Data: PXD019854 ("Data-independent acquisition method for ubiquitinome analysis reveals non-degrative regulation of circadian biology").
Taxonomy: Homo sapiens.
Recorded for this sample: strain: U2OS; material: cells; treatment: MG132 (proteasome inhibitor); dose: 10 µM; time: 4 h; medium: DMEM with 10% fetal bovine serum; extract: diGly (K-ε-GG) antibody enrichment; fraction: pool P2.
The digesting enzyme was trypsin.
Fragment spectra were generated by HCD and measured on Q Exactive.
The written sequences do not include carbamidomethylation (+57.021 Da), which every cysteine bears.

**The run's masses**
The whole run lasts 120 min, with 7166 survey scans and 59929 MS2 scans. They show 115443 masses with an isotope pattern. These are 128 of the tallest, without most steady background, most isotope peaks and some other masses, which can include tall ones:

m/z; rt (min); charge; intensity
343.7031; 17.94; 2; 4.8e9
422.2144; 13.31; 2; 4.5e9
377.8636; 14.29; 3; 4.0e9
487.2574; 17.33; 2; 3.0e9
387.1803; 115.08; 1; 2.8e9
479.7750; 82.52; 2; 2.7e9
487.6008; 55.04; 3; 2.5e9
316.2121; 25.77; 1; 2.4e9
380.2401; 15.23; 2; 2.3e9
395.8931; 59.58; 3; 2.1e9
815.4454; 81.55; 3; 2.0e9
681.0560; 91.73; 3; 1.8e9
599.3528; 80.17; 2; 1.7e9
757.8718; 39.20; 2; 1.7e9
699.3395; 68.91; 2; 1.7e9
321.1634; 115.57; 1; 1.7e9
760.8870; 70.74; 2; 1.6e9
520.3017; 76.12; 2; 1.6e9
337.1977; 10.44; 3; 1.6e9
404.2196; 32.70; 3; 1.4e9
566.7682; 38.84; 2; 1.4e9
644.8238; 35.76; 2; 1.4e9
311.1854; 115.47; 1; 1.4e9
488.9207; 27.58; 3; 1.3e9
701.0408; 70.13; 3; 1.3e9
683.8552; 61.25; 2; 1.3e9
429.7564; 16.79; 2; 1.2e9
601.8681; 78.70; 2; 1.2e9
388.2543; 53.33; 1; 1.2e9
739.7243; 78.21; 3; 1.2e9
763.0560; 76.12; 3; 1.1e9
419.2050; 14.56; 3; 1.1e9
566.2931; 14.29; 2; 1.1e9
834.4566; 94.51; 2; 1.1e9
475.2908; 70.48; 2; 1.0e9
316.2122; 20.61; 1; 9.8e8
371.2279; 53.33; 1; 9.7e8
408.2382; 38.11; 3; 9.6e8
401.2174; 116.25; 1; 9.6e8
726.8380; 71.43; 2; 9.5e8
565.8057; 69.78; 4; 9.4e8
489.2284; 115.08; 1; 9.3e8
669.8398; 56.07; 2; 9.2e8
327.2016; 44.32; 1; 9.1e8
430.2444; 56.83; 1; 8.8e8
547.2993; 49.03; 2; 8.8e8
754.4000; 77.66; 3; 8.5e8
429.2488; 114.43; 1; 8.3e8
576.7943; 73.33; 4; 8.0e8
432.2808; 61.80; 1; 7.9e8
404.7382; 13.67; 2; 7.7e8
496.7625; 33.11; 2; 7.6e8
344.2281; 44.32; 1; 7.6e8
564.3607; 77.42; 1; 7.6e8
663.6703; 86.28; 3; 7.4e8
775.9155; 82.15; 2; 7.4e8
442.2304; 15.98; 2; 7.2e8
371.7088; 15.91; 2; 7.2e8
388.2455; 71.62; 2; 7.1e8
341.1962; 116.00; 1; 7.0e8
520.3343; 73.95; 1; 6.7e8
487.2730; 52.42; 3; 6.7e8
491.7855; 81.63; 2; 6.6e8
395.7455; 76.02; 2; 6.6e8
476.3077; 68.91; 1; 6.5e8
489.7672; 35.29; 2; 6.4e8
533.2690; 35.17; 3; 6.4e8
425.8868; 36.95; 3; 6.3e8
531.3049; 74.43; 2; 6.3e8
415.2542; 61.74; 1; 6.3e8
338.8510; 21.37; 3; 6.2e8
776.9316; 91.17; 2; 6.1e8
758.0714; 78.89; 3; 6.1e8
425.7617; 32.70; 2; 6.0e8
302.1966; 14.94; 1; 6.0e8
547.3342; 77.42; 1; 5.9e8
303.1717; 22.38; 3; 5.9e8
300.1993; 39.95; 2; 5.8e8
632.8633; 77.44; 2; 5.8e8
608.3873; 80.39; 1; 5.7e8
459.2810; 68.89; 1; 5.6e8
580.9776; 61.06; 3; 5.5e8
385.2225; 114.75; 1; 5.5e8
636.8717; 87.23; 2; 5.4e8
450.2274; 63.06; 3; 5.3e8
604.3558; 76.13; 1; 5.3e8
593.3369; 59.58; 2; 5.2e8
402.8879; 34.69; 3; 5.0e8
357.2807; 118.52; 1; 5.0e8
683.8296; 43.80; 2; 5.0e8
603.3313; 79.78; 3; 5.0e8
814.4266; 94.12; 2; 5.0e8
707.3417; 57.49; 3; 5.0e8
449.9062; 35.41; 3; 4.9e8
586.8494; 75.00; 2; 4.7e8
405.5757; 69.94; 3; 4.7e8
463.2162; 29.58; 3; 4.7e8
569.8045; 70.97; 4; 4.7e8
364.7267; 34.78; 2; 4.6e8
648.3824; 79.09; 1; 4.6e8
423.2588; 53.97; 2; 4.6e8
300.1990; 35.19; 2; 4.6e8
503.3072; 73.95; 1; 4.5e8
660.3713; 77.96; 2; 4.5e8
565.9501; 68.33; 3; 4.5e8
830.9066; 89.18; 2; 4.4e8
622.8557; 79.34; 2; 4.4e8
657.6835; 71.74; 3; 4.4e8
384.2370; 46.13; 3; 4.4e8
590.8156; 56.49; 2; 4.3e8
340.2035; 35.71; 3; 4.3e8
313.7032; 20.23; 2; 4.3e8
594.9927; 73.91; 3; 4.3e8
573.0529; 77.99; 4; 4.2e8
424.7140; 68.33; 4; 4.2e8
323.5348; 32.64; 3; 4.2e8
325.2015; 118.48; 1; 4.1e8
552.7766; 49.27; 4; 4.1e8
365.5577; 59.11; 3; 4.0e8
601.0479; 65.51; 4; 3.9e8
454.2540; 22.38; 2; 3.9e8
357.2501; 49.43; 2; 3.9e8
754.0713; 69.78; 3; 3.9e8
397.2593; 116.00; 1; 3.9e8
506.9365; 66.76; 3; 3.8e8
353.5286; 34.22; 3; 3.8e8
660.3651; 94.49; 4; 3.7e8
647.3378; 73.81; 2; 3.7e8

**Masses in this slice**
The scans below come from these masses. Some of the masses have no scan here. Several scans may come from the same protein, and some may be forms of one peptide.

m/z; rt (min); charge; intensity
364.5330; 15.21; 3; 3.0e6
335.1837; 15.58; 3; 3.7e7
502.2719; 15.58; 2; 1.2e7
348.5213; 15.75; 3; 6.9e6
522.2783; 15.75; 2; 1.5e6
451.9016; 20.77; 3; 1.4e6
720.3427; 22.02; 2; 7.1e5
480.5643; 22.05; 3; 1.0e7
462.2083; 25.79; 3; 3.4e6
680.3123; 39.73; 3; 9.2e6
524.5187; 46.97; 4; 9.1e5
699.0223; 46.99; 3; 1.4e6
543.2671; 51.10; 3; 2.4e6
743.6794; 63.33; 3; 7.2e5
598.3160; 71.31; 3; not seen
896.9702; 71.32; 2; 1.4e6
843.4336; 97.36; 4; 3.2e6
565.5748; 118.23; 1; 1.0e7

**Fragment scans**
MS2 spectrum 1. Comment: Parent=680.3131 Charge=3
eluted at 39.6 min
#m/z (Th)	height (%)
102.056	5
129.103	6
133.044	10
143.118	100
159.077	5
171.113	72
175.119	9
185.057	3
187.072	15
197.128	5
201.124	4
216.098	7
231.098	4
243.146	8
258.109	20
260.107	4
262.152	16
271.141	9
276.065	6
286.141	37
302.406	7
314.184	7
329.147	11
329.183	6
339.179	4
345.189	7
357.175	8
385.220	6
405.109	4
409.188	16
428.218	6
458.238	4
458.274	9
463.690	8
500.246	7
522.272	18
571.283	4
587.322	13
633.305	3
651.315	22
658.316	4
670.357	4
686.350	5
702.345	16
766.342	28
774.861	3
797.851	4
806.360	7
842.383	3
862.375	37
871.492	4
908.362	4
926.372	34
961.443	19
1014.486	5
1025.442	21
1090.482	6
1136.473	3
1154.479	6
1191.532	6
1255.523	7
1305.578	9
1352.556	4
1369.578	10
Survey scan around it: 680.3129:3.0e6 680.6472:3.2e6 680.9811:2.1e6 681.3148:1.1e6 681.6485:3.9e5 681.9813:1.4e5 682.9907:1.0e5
ID: VADAAK(gg)NTEVCDELM(ox)SR 99%
Annotated peaks:
102.06: E immonium
133.04: C(cam) immonium
143.12: a2
159.08: AD-CO internal
171.11: b2
175.12: y1
187.07: AD internal
216.10: NT internal
231.10: TE internal
258.11: ADA internal
260.11: VC internal
262.15: y2
276.07: CD internal
286.14: b3
314.18: AK(gg) internal
329.15: ADAA internal
329.18: a4
345.19: y3-CH4SO
357.18: b4
385.22: AAK(gg) internal
405.11: CDE internal
409.19: y3
428.22: b5
458.24: K(gg)NT internal
458.27: y4-CH4SO
463.69: y7^2
500.25: DAAK(gg) internal
522.27: y4
633.31: y5-H2O
651.32: y5
670.36: b6
702.35: y6-CH4SO
766.34: y6
797.85: y12-NH3^2
806.36: y12^2
862.38: y7-CH4SO
908.36: y7-H2O
926.37: y7
961.44: y8-CH4SO
1014.49: b9
1025.44: y8
1090.48: y9-CH4SO
1136.47: y9-H2O
1154.48: y9
1191.53: y10-CH4SO
1255.52: y10
1305.58: y11-CH4SO
1352.56: y11-NH3
1369.58: y11

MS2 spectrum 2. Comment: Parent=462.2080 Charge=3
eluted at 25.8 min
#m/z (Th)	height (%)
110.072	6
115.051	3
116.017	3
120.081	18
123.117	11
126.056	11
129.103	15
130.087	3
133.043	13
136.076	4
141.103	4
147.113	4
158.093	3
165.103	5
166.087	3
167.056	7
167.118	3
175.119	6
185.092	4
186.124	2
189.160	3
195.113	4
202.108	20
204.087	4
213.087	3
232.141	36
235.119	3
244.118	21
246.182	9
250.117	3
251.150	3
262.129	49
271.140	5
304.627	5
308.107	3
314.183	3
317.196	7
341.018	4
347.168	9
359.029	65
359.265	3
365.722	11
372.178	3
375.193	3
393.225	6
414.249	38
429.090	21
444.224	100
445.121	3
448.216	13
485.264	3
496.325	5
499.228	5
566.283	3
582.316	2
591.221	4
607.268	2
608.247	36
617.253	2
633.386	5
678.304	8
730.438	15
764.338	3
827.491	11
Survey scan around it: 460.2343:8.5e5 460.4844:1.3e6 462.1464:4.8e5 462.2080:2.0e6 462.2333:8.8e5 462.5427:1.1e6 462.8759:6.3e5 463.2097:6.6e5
ID: AK(gg)FCGVCTDGR 99%
Annotated peaks:
120.08: F immonium
133.04: C(cam) immonium
158.09: y1-NH3
175.12: y1
232.14: y2
304.63: y5^2
314.18: b2
347.17: y3
444.22: b3-NH3
448.22: y4
591.22: y5-NH3
607.27: K(gg)FCG internal
608.25: y5
678.30: b5
764.34: y7

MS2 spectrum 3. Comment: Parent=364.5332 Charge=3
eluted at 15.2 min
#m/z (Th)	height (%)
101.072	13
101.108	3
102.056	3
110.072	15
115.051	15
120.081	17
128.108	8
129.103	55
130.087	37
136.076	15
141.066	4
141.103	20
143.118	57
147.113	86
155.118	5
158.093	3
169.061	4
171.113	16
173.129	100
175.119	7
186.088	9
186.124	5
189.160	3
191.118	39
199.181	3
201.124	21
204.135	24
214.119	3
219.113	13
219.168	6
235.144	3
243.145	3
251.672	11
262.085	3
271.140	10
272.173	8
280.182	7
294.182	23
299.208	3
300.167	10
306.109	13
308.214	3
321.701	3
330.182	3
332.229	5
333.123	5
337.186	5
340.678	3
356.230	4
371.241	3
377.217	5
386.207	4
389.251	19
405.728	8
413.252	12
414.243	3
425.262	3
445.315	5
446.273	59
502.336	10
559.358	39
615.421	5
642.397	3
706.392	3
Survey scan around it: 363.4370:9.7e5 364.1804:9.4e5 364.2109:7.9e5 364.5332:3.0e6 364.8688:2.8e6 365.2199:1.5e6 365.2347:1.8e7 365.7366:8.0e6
ID: TVANM(ox)IK(gg)GK 99%
Annotated peaks:
101.11: K immonium
129.10: y1-H2O
130.09: y1-NH3
143.12: VA-CO internal
147.11: y1
158.09: AN-CO internal
171.11: VA internal
173.13: a2
186.09: AN internal
186.12: y2-H2O
201.12: b2
204.14: y2
262.09: NM(ox) internal
272.17: K(gg)G-CO internal
280.18: y4^2
300.17: K(gg)G internal
333.12: ANM(ox) internal
356.23: IK(gg) internal
386.21: b4
413.25: IK(gg)G internal
446.27: y3
559.36: y4
642.40: y5-CH4SO
706.39: y5

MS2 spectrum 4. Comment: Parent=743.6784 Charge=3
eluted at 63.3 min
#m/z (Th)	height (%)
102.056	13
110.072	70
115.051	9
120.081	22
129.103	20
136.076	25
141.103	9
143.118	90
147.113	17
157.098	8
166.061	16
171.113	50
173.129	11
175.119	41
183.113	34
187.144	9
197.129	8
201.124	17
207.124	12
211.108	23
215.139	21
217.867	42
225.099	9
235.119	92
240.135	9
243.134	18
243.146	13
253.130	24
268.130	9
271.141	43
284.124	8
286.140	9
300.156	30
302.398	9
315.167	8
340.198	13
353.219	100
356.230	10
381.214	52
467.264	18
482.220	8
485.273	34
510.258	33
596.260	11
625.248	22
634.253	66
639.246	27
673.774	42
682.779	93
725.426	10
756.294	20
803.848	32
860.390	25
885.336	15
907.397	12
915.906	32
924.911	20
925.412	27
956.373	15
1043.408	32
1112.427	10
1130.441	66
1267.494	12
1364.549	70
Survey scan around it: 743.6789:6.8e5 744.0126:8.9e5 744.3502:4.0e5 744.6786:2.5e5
ID: (pyro)-QVGLELK(gg)PHSSAECNFCR 99%
Annotated peaks:
102.06: E immonium
110.07: H immonium
120.08: F immonium
129.10: VG-CO internal
143.12: GL-CO internal
157.10: VG internal
171.11: GL internal
175.12: y1
183.11: a2
207.12: PH-CO internal
211.11: b2
215.14: LE-CO internal
225.10: HS internal
235.12: PH internal
240.14: a3
243.13: LE internal
268.13: b3
300.16: GLE internal
340.20: K(gg)P internal
353.22: a4
356.23: LK(gg) internal
381.21: b4
467.26: ELK(gg)-H2O internal
482.22: y3
485.27: ELK(gg) internal
510.26: b5
596.26: y4
625.25: y10-H2O^2
634.25: y10^2
673.77: y11-H2O^2
682.78: y11^2
756.29: y5
803.85: y12^2
860.39: y13^2
885.34: y6
915.91: y14-H2O^2
924.91: y14^2
925.41: y14^2 13C
956.37: y7
1043.41: y8
1112.43: y9-H2O
1130.44: y9
1267.49: y10
1364.55: y11

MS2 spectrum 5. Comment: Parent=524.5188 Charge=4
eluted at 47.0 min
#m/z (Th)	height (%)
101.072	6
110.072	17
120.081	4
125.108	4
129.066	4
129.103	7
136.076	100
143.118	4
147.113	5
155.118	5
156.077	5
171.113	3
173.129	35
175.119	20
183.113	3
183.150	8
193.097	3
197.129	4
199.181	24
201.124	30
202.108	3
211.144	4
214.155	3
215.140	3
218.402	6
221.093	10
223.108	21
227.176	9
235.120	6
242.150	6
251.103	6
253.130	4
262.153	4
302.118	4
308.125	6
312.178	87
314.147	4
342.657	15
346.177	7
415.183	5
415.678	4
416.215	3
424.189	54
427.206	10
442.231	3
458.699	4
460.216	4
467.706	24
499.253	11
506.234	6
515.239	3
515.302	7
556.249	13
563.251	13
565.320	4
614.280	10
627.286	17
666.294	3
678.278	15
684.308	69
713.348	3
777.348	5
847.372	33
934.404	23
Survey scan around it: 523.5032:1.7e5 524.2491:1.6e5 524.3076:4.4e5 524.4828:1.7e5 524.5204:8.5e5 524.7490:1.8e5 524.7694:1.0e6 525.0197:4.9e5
ID: LLEEHAK(gg)LQAAVDGPM(ox)DK 90%
Annotated peaks:
101.07: Q immonium
110.07: H immonium
129.10: y1-H2O
147.11: y1
199.18: a2
227.18: b2
442.23: y4-CH4SO
460.22: y9^2
499.25: y5-CH4SO
506.23: y4
515.24: y10-H2O^2
563.25: y5
614.28: y6-CH4SO
678.28: y6
713.35: y7-CH4SO
777.35: y7

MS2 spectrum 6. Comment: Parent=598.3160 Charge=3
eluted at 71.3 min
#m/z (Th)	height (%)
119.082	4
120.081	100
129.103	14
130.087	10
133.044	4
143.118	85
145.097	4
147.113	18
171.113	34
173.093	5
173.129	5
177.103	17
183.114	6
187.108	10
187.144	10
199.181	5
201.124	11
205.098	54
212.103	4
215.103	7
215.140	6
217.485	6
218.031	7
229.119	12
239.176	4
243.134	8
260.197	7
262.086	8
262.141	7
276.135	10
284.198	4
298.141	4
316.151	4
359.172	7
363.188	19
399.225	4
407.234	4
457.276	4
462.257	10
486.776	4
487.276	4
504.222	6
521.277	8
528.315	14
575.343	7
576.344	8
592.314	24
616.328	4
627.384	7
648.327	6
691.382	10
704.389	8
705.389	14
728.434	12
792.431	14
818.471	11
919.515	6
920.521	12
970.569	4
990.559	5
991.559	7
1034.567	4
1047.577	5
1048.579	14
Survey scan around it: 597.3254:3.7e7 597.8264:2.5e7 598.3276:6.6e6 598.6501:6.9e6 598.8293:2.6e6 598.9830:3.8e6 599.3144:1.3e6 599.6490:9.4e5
ID: GLLDVTCK(gg)TVANM(ox)IK 99%
Annotated peaks:
129.10: y1-H2O
130.09: y1-NH3
133.04: C(cam) immonium
143.12: a2
147.11: y1
171.11: b2
260.20: y2
284.20: b3
298.14: DVT-H2O internal
316.15: DVT internal
399.23: b4
407.23: y3
457.28: y4-CH4SO
504.22: TCK(gg) internal
521.28: y4
528.32: y5-CH4SO
592.31: y5
616.33: y10-CH4SO^2
627.38: y6-CH4SO
648.33: y10^2
691.38: y6
728.43: y7-CH4SO
792.43: y7
970.57: y8-CH4SO
1034.57: y8
Likely also present: FGATLEIVTDK, charge 2, m/z 597.33; its peaks: b2 205.10, y2 262.14, b3 276.14, y3 363.19, y4 462.26, y5 575.34

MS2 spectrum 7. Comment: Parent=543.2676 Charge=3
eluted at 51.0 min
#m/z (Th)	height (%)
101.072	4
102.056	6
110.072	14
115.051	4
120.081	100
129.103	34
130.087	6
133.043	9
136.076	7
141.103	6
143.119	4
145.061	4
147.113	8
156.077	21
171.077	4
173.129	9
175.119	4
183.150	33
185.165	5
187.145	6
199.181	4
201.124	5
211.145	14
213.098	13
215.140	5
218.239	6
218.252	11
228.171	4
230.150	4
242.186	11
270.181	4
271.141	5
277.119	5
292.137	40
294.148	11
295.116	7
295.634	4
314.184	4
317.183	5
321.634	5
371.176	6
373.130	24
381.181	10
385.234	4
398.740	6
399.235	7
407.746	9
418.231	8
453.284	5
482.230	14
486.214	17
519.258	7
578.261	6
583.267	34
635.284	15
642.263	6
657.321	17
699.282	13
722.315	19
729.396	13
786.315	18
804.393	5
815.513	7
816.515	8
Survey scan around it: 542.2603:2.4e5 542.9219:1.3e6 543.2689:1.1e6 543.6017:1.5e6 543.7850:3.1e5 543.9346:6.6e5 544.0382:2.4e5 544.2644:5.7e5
ID: PIK(gg)FELSGCTSM(ox)K 99%
Annotated peaks:
102.06: E immonium
120.08: F immonium
129.10: y1-H2O
130.09: y1-NH3
133.04: C(cam) immonium
147.11: y1
183.15: a2
211.15: b2
230.15: y2-CH4SO
294.15: y2
317.18: y3-CH4SO
321.63: y5^2
381.18: y3
418.23: y4-CH4SO
453.28: b3
482.23: y4
519.26: K(gg)FE internal
578.26: y5-CH4SO
635.28: y6-CH4SO
642.26: y5
699.28: y6
722.32: y7-CH4SO
729.40: b5
786.32: y7

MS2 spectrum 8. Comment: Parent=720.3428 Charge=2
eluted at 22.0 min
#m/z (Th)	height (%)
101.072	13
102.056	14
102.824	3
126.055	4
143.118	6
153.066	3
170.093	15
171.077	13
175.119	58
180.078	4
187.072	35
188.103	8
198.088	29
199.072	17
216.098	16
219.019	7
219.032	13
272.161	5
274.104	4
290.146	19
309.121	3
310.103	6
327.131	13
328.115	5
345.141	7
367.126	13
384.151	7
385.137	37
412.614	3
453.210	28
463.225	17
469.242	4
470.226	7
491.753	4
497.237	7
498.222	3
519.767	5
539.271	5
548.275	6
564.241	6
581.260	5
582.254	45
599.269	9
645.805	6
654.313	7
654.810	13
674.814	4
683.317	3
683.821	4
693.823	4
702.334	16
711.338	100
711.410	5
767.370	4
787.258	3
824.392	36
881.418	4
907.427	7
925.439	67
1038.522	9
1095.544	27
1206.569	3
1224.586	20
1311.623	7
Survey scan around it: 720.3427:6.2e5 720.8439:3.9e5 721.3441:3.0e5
ID: QSEGLTK(gg)EYDR 99%
Annotated peaks:
101.07: a1
102.06: E immonium
175.12: y1
187.07: EG internal
188.10: a2
198.09: b2-H2O
199.07: b2-NH3
216.10: b2
272.16: GLT internal
274.10: SEG internal
290.15: y2
327.13: b3-H2O
328.12: b3-NH3
345.14: b3
384.15: b4-H2O
385.14: b4-NH3
453.21: y3
463.23: y6^2
497.24: b5-H2O
498.22: b5-NH3
519.77: y7^2
539.27: y8-H2O^2
548.28: y8^2
564.24: y4-H2O
582.25: y4
599.27: b6-NH3
711.34: precursor-H2O^2
824.39: y5
907.43: y6-H2O
925.44: y6
1038.52: y7
1095.54: y8
1206.57: y9-H2O
1224.59: y9
1311.62: y10

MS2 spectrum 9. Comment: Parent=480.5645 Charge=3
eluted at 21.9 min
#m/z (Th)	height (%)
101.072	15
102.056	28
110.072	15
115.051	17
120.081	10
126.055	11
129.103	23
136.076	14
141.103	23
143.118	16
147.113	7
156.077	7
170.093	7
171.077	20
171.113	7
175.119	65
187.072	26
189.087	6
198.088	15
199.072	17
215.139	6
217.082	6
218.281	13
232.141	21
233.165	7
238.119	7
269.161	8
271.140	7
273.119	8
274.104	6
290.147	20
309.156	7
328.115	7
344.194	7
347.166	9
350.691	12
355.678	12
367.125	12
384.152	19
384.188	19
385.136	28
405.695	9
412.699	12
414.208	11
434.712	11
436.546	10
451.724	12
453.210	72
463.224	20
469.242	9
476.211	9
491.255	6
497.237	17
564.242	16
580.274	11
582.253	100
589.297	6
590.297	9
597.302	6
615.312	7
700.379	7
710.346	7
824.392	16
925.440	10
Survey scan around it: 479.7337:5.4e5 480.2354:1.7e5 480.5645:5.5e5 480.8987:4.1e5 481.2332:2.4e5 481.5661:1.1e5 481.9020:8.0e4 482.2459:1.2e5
Same neutral mass as scan 8, in a different charge state and at about the same time. The peaks in common include that scan's y1, y2, y3, y4, y5, y6 and y6^2.
ID: QSEGLTK(gg)EYDR 99%
Annotated peaks:
101.07: a1
102.06: E immonium
136.08: Y immonium
143.12: GL-CO internal
171.11: GL internal
175.12: y1
187.07: EG internal
189.09: SE-CO internal
198.09: b2-H2O
199.07: b2-NH3
215.14: LT internal
217.08: SE internal
273.12: y2-NH3
274.10: SEG internal
290.15: y2
328.12: b3-NH3
344.19: TK(gg) internal
384.15: b4-H2O
385.14: b4-NH3
412.70: y5^2
453.21: y3
463.22: y6^2
497.24: b5-H2O
564.24: y4-H2O
582.25: y4
824.39: y5
925.44: y6

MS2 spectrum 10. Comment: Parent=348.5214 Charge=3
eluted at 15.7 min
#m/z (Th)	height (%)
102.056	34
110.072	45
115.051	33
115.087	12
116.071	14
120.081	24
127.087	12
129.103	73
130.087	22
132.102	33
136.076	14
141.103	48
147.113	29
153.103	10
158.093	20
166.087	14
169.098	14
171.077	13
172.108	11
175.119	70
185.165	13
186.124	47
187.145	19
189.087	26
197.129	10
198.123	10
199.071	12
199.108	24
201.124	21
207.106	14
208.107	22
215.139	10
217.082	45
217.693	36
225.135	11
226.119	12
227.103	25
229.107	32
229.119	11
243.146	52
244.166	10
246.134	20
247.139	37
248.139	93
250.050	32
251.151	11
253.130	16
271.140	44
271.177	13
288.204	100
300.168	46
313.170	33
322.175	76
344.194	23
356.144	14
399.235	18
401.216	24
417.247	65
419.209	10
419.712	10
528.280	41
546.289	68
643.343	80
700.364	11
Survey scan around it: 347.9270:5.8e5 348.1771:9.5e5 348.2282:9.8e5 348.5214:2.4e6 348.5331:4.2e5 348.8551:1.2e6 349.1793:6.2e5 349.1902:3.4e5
ID: GK(gg)TPEEIR 99%
Annotated peaks:
102.06: E immonium
158.09: y1-NH3
175.12: y1
271.18: y2-NH3
288.20: y2
300.17: b2
313.17: y5-H2O^2
322.18: y5^2
356.14: PEE internal
399.24: y3-H2O
401.22: b3
417.25: y3
528.28: y4-H2O
546.29: y4
643.34: y5

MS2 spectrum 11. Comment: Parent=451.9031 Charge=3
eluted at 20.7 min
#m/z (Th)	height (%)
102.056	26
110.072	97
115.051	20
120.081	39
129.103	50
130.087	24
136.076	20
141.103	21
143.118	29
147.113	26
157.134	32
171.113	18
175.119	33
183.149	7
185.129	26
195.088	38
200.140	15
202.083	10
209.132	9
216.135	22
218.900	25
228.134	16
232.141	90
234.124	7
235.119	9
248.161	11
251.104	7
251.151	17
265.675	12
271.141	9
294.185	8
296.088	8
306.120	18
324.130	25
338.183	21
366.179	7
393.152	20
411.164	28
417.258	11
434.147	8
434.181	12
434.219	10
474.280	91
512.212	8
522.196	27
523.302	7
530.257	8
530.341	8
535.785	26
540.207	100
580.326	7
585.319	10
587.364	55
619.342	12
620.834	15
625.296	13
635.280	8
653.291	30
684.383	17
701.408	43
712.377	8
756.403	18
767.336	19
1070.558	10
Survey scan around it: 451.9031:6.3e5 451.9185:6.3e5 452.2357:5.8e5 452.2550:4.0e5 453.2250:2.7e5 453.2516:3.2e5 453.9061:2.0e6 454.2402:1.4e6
ID: HGESELNLK(gg)GR 99%
Annotated peaks:
102.06: E immonium
110.07: H immonium
175.12: y1
195.09: b2
200.14: LN-CO internal
228.13: LN internal
232.14: y2
294.19: y4^2
306.12: b3-H2O
324.13: b3
393.15: b4-H2O
411.16: b4
474.28: y3
512.21: a5
522.20: b5-H2O
540.21: b5
587.36: y4
625.30: a6
635.28: b6-H2O
653.29: b6
684.38: y5-NH3
701.41: y5
767.34: b7

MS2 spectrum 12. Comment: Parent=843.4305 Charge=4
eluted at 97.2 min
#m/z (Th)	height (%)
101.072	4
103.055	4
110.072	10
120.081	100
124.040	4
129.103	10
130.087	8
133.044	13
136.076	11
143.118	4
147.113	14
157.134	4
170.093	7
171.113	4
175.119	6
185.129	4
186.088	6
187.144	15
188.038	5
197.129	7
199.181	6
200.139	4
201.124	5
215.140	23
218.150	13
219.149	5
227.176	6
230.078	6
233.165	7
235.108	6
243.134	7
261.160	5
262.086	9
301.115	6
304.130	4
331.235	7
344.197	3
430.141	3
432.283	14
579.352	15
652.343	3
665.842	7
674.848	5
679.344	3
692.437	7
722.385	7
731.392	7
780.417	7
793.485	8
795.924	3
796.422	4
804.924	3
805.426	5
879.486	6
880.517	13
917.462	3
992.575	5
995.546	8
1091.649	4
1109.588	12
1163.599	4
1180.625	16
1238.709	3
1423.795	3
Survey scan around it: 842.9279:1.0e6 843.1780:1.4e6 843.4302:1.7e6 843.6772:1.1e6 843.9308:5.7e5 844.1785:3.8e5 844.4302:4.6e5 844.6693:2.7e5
ID: ELADLHGK(gg)DAALLFSSCFVANDSTLFTLAK with an M+2 precursor 99%
Annotated peaks:
110.07: H immonium
120.08: F immonium
129.10: y1-H2O
130.09: y1-NH3
133.04: C(cam) immonium
143.12: VA-CO internal
147.11: y1
157.13: LA-CO internal
171.11: VA internal
185.13: LA internal
186.09: AN internal
199.18: LL-CO internal
200.14: y2-H2O
201.12: y2-NH3
215.14: a2
218.15: y2
227.18: LL internal
230.08: ND internal
233.17: LF-CO internal
235.11: FS internal
243.13: b2
261.16: LF internal
301.12: AND internal
331.24: y3
432.28: y4
579.35: y5
665.84: b12-H2O^2
674.85: b12^2
679.34: b6
692.44: y6
722.39: b13-H2O^2
731.39: b13^2
793.49: y7
795.92: b14-H2O^2
796.42: b14-H2O^2 13C
804.92: b14^2
805.43: b14^2 13C
880.52: y8
995.55: y9
1109.59: y10
1163.60: y11-NH3
1180.63: y11

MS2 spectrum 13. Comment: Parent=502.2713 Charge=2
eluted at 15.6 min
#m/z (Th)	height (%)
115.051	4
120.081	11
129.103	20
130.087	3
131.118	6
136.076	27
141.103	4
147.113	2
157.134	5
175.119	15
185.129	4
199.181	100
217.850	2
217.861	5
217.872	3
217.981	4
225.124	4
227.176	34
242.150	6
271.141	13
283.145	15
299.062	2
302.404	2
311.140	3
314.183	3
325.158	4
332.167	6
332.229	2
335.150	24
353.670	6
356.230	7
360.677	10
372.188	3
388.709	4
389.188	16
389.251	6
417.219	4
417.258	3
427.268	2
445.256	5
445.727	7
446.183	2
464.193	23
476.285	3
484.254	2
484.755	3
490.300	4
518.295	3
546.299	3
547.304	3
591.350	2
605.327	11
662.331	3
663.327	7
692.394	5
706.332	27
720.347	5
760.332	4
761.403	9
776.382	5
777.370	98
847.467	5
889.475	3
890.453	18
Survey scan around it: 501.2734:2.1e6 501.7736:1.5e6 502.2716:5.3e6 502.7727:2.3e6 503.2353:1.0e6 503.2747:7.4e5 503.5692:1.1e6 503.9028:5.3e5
ID: LLAK(gg)ECR 99%
Annotated peaks:
157.13: LA-CO internal
175.12: y1
185.13: LA internal
199.18: a2
227.18: b2
314.18: AK(gg) internal
335.15: y2
353.67: y4^2
372.19: K(gg)E internal
389.19: y5^2
427.27: LAK(gg) internal
445.73: y6^2
446.18: y3-H2O
464.19: y3
706.33: y4
777.37: y5
890.45: y6

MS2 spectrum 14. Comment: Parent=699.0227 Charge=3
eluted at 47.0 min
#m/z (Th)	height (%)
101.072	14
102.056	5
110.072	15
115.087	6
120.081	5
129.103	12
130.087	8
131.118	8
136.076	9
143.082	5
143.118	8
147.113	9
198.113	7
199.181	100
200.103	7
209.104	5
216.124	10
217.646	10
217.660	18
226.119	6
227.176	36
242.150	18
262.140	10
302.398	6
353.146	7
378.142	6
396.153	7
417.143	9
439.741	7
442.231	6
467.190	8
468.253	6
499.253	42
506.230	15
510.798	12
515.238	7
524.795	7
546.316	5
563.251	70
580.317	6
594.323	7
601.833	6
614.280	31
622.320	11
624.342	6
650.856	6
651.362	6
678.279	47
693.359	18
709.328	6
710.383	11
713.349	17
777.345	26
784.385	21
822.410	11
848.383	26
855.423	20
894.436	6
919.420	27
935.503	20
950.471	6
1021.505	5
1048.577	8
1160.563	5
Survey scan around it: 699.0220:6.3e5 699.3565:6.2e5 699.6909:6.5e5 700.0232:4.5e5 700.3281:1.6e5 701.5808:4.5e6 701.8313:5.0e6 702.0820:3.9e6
Same neutral mass as scan 5, in a different charge state and at about the same time. Shared peaks include scan 5's b2, y1, y4, y5, y6 and y7.
ID: LLEEHAK(gg)LQAAVDGPM(ox)DK 99%
Annotated peaks:
101.07: Q immonium
102.06: E immonium
110.07: H immonium
115.09: AA-CO internal
129.10: y1-H2O
130.09: y1-NH3
143.08: AA internal
147.11: y1
199.18: a2
200.10: QA internal
209.10: HA internal
227.18: b2
242.15: LQ internal
262.14: y2
378.14: EEH-H2O internal
396.15: EEH internal
417.14: DGPM(ox) internal
442.23: y4-CH4SO
467.19: EEHA internal
468.25: b7^2
499.25: y5-CH4SO
506.23: y4
515.24: y10-H2O^2
524.80: b8^2
563.25: y5
594.32: a5
614.28: y6-CH4SO
622.32: b5
624.34: b10^2
650.86: b11-H2O^2
651.36: b11-H2O^2 13C
678.28: y6
693.36: b6
713.35: y7-CH4SO
777.35: y7
784.39: y8-CH4SO
848.38: y8
855.42: y9-CH4SO
919.42: y9
935.50: b7
1048.58: b8
1160.56: y11

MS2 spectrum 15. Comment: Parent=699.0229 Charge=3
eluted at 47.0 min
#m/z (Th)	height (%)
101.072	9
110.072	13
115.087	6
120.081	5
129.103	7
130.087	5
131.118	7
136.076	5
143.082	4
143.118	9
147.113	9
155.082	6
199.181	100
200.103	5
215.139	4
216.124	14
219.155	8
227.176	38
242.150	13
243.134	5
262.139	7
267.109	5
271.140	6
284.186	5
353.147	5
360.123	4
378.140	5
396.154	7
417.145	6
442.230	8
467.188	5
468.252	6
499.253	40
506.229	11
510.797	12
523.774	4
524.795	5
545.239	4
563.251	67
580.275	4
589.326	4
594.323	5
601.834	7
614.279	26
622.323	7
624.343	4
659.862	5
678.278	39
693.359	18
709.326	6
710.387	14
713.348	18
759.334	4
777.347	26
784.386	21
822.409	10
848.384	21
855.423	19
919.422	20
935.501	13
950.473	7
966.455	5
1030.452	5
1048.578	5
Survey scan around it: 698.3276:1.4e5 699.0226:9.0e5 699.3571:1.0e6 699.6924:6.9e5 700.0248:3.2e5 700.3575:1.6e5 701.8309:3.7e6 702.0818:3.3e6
Same precursor as scan 14 and at about the same time. The peaks in common include scan 14's y1, y2, y4, y5, y6, y7, y8 and y9.
ID: LLEEHAK(gg)LQAAVDGPM(ox)DK 99%
Annotated peaks:
101.07: Q immonium
110.07: H immonium
115.09: AA-CO internal
129.10: y1-H2O
130.09: y1-NH3
143.08: AA internal
147.11: y1
155.08: GP internal
199.18: a2
200.10: QA internal
215.14: LE-CO internal
227.18: b2
242.15: LQ internal
243.13: LE internal
262.14: y2
267.11: EH internal
271.14: QAA internal
360.12: PM(ox)D internal
378.14: EEH-H2O internal
396.15: EEH internal
417.15: DGPM(ox) internal
442.23: y4-CH4SO
467.19: EEHA internal
468.25: b7^2
499.25: y5-CH4SO
506.23: y4
524.80: b8^2
545.24: y5-H2O
563.25: y5
594.32: a5
614.28: y6-CH4SO
622.32: b5
624.34: b10^2
659.86: b11^2
678.28: y6
693.36: b6
713.35: y7-CH4SO
759.33: y7-H2O
777.35: y7
784.39: y8-CH4SO
848.38: y8
855.42: y9-CH4SO
919.42: y9
935.50: b7
1030.45: y10-NH3
1048.58: b8

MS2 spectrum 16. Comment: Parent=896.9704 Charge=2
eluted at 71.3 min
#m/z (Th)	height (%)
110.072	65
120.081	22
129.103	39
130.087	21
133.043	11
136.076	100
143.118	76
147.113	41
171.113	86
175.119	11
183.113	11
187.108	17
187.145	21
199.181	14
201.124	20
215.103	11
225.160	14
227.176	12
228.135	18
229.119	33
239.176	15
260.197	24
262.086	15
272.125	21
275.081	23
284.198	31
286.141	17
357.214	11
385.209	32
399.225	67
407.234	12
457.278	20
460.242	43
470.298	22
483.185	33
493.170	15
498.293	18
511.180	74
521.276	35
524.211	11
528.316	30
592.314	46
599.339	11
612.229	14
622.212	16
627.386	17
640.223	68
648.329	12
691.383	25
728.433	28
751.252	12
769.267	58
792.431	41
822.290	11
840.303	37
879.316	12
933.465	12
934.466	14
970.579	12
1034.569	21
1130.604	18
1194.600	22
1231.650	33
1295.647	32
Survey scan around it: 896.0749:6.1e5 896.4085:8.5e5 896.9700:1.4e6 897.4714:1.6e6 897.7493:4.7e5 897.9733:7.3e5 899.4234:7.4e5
Same neutral mass as scan 6, at another charge and at about the same time. Recurring here: that scan's y2, y3, y4, y5, y6, y7, y8 and y10^2.
ID: GLLDVTCK(gg)TVANM(ox)IK 99%
Annotated peaks:
129.10: y1-H2O
130.09: y1-NH3
133.04: C(cam) immonium
143.12: a2
147.11: y1
171.11: b2
260.20: y2
284.20: b3
399.23: b4
407.23: y3
457.28: y4-CH4SO
470.30: a5
498.29: b5
521.28: y4
528.32: y5-CH4SO
592.31: y5
599.34: b6
627.39: y6-CH4SO
648.33: y10^2
691.38: y6
728.43: y7-CH4SO
792.43: y7
1034.57: y8
1130.60: y9-CH4SO
1194.60: y9
1231.65: y10-CH4SO
1295.65: y10

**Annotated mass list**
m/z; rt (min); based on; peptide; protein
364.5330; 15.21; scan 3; TVANM(ox)IK(gg)GK; SKP1
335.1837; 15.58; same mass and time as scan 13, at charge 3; LLAK(gg)ECR; PSMB8
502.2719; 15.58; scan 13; LLAK(gg)ECR; PSMB8
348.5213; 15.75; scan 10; GK(gg)TPEEIR; SKP1
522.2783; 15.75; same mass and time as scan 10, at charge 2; GK(gg)TPEEIR; SKP1
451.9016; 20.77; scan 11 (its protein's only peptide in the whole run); HGESELNLK(gg)GR; PFKFB4 (rests on one peptide)
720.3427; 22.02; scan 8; QSEGLTK(gg)EYDR; BCAP31
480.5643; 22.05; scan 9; QSEGLTK(gg)EYDR; BCAP31
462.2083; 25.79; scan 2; AK(gg)FCGVCTDGR; CCN2
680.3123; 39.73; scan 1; VADAAK(gg)NTEVCDELM(ox)SR; ALAS1
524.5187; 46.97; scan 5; LLEEHAK(gg)LQAAVDGPM(ox)DK; BCAP31
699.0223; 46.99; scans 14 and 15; LLEEHAK(gg)LQAAVDGPM(ox)DK; BCAP31
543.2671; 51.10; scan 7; PIK(gg)FELSGCTSM(ox)K; CCN2
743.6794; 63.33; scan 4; (pyro)-QVGLELK(gg)PHSSAECNFCR; ALAS1
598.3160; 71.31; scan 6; GLLDVTCK(gg)TVANM(ox)IK; SKP1
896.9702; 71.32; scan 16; GLLDVTCK(gg)TVANM(ox)IK; SKP1
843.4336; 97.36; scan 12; ELADLHGK(gg)DAALLFSSCFVANDSTLFTLAK with an M+2 precursor; ALAS1
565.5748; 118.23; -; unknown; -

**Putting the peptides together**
- Scans 1, 4 and 12: 3 peptides of 5-aminolevulinate synthase, non-specific, mitochondrial (ALAS1, P13196). These scans cover residues 296-325, 534-550 and 596-613 of its 640 residues.
- Scans 2 and 7: 2 peptides of CCN family member 2 (CCN2, P29279). These scans cover residues 265-277 and 281-291 of its 349 residues.
- Scans 3, 6, 10 and 16: 3 peptides of S-phase kinase-associated protein 1 (SKP1, P63208). These scans cover residues 114-136 of its 163 residues.
- Scans 5, 8, 9, 14 and 15: 2 peptides of B-cell receptor-associated protein 31 (BCAP31, P51572). These scans cover residues 215-243 of its 246 residues.